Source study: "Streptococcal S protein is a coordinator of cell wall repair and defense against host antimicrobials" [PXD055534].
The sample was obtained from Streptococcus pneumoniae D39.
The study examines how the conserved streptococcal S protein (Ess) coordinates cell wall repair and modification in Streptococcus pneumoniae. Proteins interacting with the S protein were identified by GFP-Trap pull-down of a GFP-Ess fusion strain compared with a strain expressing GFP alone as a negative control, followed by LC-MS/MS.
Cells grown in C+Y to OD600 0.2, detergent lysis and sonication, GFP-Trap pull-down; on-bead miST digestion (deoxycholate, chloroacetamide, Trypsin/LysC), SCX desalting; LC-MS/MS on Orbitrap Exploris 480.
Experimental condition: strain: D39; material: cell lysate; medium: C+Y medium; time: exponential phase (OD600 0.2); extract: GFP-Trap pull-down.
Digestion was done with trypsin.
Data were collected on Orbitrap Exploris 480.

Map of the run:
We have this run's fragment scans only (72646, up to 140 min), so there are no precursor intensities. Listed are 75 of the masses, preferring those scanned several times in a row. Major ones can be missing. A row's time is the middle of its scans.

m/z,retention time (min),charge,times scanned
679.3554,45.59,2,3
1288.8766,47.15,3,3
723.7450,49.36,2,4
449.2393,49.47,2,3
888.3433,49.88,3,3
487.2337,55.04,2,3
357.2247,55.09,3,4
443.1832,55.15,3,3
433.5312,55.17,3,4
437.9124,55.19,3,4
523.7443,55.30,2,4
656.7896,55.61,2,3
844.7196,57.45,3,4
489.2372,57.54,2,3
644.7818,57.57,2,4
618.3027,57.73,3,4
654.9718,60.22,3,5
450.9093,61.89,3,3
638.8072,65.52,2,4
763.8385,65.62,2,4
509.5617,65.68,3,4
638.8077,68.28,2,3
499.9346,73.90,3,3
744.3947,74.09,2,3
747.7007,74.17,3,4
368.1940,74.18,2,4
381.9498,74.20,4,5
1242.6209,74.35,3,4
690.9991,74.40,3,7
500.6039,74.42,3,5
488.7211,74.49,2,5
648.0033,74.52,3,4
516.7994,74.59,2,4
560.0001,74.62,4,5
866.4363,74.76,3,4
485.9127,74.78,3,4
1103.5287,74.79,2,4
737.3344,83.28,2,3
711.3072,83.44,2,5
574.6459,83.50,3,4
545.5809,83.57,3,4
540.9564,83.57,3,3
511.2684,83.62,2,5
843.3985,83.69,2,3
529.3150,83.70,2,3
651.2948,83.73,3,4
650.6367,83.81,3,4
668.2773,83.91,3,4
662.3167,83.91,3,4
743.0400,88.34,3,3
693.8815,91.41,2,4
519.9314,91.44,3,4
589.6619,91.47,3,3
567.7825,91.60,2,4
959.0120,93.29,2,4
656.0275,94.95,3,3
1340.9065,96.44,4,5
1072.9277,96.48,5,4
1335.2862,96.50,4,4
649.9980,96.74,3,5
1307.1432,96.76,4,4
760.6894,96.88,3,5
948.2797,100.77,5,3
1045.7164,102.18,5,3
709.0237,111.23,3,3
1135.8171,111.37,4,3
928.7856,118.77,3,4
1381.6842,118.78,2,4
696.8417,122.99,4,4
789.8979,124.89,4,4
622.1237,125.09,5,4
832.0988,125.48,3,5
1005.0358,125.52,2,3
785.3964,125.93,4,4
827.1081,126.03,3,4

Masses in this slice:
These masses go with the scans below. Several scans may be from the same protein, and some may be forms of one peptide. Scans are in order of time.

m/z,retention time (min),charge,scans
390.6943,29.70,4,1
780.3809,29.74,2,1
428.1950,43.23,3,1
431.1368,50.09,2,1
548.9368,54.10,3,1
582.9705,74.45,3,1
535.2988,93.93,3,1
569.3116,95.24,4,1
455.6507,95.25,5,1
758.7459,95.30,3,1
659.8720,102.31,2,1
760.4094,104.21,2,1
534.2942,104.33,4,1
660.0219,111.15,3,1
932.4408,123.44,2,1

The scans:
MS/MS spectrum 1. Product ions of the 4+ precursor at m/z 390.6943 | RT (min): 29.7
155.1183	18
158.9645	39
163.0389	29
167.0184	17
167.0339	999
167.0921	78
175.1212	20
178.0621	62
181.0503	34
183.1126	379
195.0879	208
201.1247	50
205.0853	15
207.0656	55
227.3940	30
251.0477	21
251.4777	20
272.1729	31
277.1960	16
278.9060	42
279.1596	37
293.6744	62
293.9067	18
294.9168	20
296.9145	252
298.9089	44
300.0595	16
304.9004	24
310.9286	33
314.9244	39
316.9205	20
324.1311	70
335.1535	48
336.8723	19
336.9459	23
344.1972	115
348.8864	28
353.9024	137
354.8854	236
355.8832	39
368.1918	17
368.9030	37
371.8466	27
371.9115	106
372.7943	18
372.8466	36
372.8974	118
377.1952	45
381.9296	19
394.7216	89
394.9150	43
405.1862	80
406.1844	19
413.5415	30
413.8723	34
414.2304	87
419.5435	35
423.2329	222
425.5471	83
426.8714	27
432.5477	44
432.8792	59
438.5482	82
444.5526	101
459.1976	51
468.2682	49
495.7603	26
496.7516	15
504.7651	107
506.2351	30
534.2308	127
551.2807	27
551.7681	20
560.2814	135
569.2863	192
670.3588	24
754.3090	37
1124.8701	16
Explained peaks: 175.12 y1 | 272.17 y2 | 293.67 y5²⁺ | 344.20 y6²⁺ | 394.72 y7²⁺ | 423.23 y8²⁺ | 504.77 y9²⁺ | 569.29 y10²⁺ | 425.55 y11³⁺ | 444.55 y12³⁺ | 468.27 y4-NH3 | 670.36 y6-NH3 | 414.23 y8-H2O²⁺ | 495.76 y9-H2O²⁺ | 560.28 y10-H2O²⁺ | 405.19 b4-H2O | 534.23 b5-H2O | 754.31 b7-H2O | 201.12 a2 | 324.13 GHE internal
Peptide call: EVGHEYGTTTGRPR
ID confidence: 99%

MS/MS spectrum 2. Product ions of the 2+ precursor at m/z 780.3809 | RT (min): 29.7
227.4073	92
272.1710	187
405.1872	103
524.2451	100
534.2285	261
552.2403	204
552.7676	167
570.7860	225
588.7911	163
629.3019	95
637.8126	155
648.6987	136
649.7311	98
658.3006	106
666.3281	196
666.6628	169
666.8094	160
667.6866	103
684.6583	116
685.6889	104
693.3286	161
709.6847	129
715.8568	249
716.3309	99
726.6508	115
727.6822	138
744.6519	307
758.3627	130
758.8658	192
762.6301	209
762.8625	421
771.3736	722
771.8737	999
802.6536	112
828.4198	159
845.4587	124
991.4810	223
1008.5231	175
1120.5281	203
Explained peaks: 272.17 y2 | 845.46 y8 | 1008.52 y9 | 637.81 y11²⁺ | 666.33 y12²⁺ | 715.86 y13²⁺ | 552.24 b5 | 693.33 b13²⁺ | 828.42 y8-NH3 | 991.48 y9-NH3 | 1120.53 y10-NH3 | 629.30 y11-NH3²⁺ | 405.19 b4-H2O | 534.23 b5-H2O | 524.25 a5 | 771.37 precursor-H2O²⁺ | 771.87 precursor-NH3²⁺
Peptide call: EVGHEYGTTTGRPR
ID confidence: 99%

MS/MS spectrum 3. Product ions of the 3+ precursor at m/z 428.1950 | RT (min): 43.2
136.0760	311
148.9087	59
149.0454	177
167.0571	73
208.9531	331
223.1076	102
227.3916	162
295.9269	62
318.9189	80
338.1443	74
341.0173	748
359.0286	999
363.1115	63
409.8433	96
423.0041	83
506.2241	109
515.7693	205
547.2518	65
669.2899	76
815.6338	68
Explained peaks: 506.22 y4 | 669.29 y5 | 338.14 b3 | 136.08 immonium Y
Peptide call: AHELYYSRDE
ID confidence: 90%

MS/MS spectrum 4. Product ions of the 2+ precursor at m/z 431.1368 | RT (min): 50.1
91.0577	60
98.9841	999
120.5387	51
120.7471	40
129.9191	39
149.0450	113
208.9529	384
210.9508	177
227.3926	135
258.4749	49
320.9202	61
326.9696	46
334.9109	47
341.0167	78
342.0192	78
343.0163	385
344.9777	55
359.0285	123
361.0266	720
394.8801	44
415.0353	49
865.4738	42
Explained peaks: none
Peptide call: no confident match

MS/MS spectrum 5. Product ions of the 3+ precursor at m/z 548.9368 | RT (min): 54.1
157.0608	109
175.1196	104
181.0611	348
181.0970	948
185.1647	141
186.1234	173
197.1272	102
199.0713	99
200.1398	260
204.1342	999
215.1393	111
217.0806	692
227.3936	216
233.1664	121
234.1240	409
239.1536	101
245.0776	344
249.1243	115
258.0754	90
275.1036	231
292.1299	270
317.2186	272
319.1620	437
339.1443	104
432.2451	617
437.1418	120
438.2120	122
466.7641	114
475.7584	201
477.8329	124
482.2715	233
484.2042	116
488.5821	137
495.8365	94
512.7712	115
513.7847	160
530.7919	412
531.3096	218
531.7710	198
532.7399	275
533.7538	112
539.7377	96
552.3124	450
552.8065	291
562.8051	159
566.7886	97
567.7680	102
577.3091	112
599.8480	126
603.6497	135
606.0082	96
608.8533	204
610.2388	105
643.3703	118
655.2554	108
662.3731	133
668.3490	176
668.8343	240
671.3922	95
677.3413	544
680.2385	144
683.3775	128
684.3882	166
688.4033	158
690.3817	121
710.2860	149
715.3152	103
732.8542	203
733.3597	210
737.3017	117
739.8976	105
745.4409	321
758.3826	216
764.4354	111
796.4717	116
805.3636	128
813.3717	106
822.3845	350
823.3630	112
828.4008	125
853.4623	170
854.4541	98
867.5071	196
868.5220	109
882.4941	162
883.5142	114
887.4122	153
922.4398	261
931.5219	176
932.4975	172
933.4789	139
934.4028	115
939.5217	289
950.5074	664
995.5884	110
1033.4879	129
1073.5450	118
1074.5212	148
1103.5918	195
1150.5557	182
Explained peaks: 204.13 y2 | 319.16 y3 | 432.25 y4 | 531.31 y5 | 745.44 y7 | 882.49 y8 | 939.52 y9 | 562.81 y11²⁺ | 677.34 y14²⁺ | 292.13 b2 | 186.12 y2-H2O | 668.35 y14-H2O²⁺ | 668.83 y14-NH3²⁺ | 732.85 y15-NH3²⁺ | 275.10 b2-NH3 | 733.36 y15-NH3²⁺ isotope
Peptide call: YQGGDNAGHTIVIDGK
ID confidence: 99%

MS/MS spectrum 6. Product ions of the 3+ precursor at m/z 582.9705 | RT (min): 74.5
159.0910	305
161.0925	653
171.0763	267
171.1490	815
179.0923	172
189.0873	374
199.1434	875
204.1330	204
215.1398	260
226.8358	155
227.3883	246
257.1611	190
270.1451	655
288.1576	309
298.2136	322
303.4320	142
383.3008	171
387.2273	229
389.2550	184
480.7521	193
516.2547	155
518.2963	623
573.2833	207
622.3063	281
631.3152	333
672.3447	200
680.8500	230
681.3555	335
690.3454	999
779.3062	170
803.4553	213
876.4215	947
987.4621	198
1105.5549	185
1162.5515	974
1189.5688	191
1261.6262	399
Explained peaks: 204.13 y2 | 389.26 y4 | 518.30 y5 | 690.35 y7 | 876.42 y8 | 1162.55 y11 | 1261.63 y12 | 631.32 y12²⁺ | 680.85 y13²⁺ | 189.09 b2 | 288.16 b3 | 387.23 b4 | 987.46 y9-NH3 | 622.31 y12-H2O²⁺ | 672.34 y13-NH3²⁺ | 171.08 b2-H2O | 270.15 b3-H2O | 161.09 a2 | 171.15 VV-CO internal | 199.14 VV internal | 298.21 VVV internal | 159.09 immonium W | 681.36 y13²⁺ isotope
Peptide call: TSVVVVGTQWGDEGKGK
ID confidence: 99%

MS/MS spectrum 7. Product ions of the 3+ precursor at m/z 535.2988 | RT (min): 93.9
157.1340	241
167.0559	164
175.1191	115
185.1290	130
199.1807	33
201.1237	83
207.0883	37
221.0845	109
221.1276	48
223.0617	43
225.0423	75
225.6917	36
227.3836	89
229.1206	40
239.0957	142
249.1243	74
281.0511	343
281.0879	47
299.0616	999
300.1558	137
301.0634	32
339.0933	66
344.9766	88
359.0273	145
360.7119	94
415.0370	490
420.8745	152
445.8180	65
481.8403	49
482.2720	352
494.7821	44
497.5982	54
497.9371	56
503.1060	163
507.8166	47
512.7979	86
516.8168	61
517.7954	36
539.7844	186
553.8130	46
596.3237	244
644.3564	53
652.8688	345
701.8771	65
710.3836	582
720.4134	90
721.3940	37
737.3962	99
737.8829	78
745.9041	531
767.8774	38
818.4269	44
Explained peaks: 175.12 y1 | 720.41 y5 | 360.71 y5²⁺ | 482.27 y7²⁺ | 539.78 y8²⁺ | 596.32 y9²⁺ | 652.87 y10²⁺ | 710.38 y11²⁺ | 745.90 y12²⁺ | 185.13 b2 | 300.16 b3 | 818.43 y6-NH3 | 644.36 y10-NH3²⁺ | 701.88 y11-NH3²⁺ | 737.40 y12-NH3²⁺ | 157.13 a2 | 201.12 DL-CO internal | 229.12 DL internal
Peptide call: IADLLDKDIFRER
ID confidence: 99%

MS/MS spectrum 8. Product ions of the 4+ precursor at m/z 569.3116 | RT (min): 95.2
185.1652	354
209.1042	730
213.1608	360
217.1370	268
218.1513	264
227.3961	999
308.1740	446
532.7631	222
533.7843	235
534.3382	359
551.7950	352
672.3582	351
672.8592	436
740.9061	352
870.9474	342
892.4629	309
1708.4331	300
Explained peaks: 218.15 y2 | 672.36 y11²⁺ | 740.91 y12²⁺ | 870.95 y14²⁺ | 209.10 b2 | 308.17 b3 | 534.34 b5 | 185.17 VI-CO internal | 213.16 VI internal | 672.86 y11²⁺ isotope
Peptide call: AHVILPYHIELDRLQEEAK
ID confidence: 90%

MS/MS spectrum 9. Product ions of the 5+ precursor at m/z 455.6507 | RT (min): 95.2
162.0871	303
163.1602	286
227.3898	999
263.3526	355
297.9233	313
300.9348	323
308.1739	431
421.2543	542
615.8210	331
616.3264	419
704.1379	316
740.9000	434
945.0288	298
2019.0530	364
Explained peaks: 615.82 y10²⁺ | 740.90 y12²⁺ | 308.17 b3 | 421.25 b4 | 616.33 y10²⁺ isotope
Peptide call: AHVILPYHIELDRLQEEAK
ID confidence: 60%
Close rivals: other (40%)

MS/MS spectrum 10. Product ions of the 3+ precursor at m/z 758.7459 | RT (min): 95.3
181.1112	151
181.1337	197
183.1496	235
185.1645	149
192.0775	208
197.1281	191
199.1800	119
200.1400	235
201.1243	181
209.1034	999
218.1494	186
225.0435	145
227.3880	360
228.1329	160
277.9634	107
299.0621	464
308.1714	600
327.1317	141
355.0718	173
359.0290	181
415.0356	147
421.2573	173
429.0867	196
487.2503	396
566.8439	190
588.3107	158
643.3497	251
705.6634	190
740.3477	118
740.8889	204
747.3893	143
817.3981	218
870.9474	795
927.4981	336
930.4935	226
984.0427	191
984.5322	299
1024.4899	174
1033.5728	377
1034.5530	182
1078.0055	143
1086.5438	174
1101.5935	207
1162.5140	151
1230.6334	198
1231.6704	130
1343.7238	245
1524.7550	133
The same neutral mass as scan 8, in a different charge state and at about the same time. The peaks in common include scan 8's b2, b3, y2, y12²⁺ and y14²⁺.
Explained peaks: 218.15 y2 | 1101.59 y9 | 1230.63 y10 | 1343.72 y11 | 740.89 y12²⁺ | 870.95 y14²⁺ | 927.50 y15²⁺ | 984.04 y16²⁺ | 1033.57 y17²⁺ | 209.10 b2 | 308.17 b3 | 421.26 b4 | 200.14 y2-H2O | 201.12 y2-NH3 | 181.11 a2
Peptide call: AHVILPYHIELDRLQEEAK
ID confidence: 99%

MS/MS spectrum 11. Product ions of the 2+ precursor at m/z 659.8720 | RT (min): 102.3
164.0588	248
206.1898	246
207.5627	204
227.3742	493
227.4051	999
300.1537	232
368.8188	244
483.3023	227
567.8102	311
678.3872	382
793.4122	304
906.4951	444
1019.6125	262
Explained peaks: 678.39 y5 | 793.41 y6 | 906.50 y7 | 567.81 y9²⁺ | 300.15 b3
Peptide call: IADLLDKDIFR
ID confidence: 99%

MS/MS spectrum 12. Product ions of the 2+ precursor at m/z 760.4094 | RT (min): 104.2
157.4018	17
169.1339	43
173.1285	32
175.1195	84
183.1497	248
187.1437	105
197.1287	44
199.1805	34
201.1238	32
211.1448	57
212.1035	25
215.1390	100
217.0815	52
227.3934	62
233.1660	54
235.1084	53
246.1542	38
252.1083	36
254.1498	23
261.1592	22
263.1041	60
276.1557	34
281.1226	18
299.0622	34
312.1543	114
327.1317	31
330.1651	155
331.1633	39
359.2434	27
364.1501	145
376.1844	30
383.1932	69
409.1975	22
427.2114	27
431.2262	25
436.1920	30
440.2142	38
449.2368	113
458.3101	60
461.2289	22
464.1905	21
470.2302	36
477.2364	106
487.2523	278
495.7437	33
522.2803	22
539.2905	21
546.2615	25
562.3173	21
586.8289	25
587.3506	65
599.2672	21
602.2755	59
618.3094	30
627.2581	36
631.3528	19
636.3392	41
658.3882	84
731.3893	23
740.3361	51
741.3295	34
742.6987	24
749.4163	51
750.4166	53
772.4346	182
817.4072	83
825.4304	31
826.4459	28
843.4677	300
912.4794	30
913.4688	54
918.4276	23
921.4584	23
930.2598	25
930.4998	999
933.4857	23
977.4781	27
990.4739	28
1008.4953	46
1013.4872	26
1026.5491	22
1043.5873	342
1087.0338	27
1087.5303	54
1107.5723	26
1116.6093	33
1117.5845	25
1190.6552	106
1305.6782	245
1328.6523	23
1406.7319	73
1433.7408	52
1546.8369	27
Explained peaks: 175.12 y1 | 246.15 y2 | 359.24 y3 | 458.31 y4 | 587.35 y5 | 658.39 y6 | 772.43 y7 | 843.47 y8 | 930.50 y9 | 1043.59 y10 | 1190.66 y11 | 1305.68 y12 | 1406.73 y13 | 215.14 b2 | 330.17 b3 | 477.24 b4 | 826.45 y8-NH3 | 912.48 y9-H2O | 913.47 y9-NH3 | 1026.55 y10-NH3 | 586.83 y11-H2O²⁺ | 197.13 b2-H2O | 312.15 b3-H2O | 187.14 a2 | 449.24 a4 | 173.13 LS-CO internal | 201.12 LS internal | 217.08 TD internal | 233.17 FL-CO internal | 235.11 DF-CO internal | 261.16 FL internal | 263.10 DF internal | 364.15 TDF internal | 376.18 DFL internal
Peptide call: ITDFLSANAEVIAR
ID confidence: 99%

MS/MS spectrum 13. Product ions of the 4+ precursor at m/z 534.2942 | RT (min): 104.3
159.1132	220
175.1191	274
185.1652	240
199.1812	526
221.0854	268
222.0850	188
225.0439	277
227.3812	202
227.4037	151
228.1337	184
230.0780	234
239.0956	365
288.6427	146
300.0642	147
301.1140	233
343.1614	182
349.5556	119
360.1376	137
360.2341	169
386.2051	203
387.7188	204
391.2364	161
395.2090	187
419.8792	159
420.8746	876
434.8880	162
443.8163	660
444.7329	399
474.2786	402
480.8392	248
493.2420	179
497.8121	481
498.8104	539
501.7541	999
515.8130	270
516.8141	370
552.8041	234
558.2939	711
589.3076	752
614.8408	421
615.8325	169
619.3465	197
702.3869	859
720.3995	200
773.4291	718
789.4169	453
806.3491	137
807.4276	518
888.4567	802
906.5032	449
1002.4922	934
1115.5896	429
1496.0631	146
Explained peaks: 175.12 y1 | 360.23 y3 | 474.28 y4 | 589.31 y5 | 702.39 y6 | 773.43 y7 | 888.46 y8 | 444.73 y8²⁺ | 1002.49 y9 | 501.75 y9²⁺ | 1115.59 y10 | 558.29 y10²⁺ | 614.84 y11²⁺ | 391.24 b3 | 619.35 b5 | 720.40 b6 | 807.43 b7 | 906.50 b8 | 493.24 y9-NH3²⁺ | 789.42 b7-H2O | 395.21 b7-H2O²⁺ | 228.13 LN internal | 230.08 ND internal | 301.11 NDA internal | 343.16 LND internal
Peptide call: KYVIDTSVILNDALDNGKR
ID confidence: 99%

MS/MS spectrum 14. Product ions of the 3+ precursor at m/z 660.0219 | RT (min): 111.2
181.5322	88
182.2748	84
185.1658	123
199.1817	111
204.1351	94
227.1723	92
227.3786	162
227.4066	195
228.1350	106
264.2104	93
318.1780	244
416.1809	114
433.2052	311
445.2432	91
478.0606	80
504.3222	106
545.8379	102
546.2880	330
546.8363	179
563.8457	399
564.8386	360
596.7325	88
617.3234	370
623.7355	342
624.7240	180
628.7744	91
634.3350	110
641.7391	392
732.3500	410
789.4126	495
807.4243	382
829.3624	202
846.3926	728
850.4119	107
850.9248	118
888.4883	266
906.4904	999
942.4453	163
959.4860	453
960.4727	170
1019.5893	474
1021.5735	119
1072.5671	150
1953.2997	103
Relative to scan 13, this peptide measures about 156.10 Da lighter. Shared peaks include scan 13's b7 and b8. Shifted by that mass: that scan's y3 to 204.14 (y2 here), y4 to 318.18 (y3 here), y5 to 433.21 (y4 here), y6 to 546.29 (y5 here), y7 to 617.32 (y6 here).
Explained peaks: 204.14 y2 | 318.18 y3 | 433.21 y4 | 546.29 y5 | 617.32 y6 | 732.35 y7 | 846.39 y8 | 959.49 y9 | 1072.57 y10 | 504.32 b4 | 807.42 b7 | 906.49 b8 | 1019.59 b9 | 416.18 y4-NH3 | 829.36 y8-NH3 | 942.45 y9-NH3 | 789.41 b7-H2O | 888.49 b8-H2O | 445.24 b8-NH3²⁺ | 228.14 LN internal
Peptide call: KYVIDTSVILNDALDNGK
ID confidence: 99%

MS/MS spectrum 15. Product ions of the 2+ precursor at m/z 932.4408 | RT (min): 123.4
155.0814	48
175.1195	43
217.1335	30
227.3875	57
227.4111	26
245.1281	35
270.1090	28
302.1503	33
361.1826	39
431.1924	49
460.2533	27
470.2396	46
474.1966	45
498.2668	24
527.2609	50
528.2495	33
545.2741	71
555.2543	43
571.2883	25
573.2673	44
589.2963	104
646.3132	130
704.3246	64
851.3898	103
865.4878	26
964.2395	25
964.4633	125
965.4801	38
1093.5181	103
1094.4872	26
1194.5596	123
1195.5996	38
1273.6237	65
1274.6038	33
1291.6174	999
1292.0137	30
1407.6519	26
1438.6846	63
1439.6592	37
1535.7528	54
Explained peaks: 175.12 y1 | 361.18 y3 | 460.25 y4 | 589.30 y5 | 704.32 y6 | 851.39 y7 | 964.46 y8 | 1093.52 y9 | 1194.56 y10 | 1291.62 y11 | 646.31 y11²⁺ | 1438.68 y12 | 1535.75 y13 | 573.27 b6 | 571.29 y5-H2O | 1273.62 y11-H2O | 1274.60 y11-NH3 | 555.25 b6-H2O | 545.27 a6 | 155.08 GP internal | 217.13 PF-CO internal | 245.13 PF internal | 270.11 DGP internal | 302.15 GPF internal
Peptide call: VGDGPFPTELFDEVGER
ID confidence: 99%

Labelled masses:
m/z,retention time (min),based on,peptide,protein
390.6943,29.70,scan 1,EVGHEYGTTTGRPR,purA
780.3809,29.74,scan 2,EVGHEYGTTTGRPR,purA
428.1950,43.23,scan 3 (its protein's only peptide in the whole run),AHELYYSRDE,pgdA (rests on one peptide)
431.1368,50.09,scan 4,no label,-
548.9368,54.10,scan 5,YQGGDNAGHTIVIDGK,purA
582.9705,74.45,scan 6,TSVVVVGTQWGDEGKGK,purA
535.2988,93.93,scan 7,IADLLDKDIFRER,purA
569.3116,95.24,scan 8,AHVILPYHIELDRLQEEAK,purA
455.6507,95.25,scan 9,AHVILPYHIELDRLQEEAK (uncertain),"purA, if the peptide is right"
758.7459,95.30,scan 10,AHVILPYHIELDRLQEEAK,purA
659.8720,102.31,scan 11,IADLLDKDIFR,purA
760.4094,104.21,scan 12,ITDFLSANAEVIAR,purA
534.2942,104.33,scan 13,KYVIDTSVILNDALDNGKR,purA
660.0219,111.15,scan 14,KYVIDTSVILNDALDNGK,purA
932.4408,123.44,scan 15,VGDGPFPTELFDEVGER,purA

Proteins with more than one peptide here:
- Scans 1, 2, 5, 6, 7, 8, 10, 11, 12, 13, 14 and 15: 10 peptides of Adenylosuccinate synthetase (purA, Q04N48). These scans cover residues 2-48, 102-120, 147-159, 198-216, 272-288 and 291-304 of its 428 residues. Scan 9 may belong here too.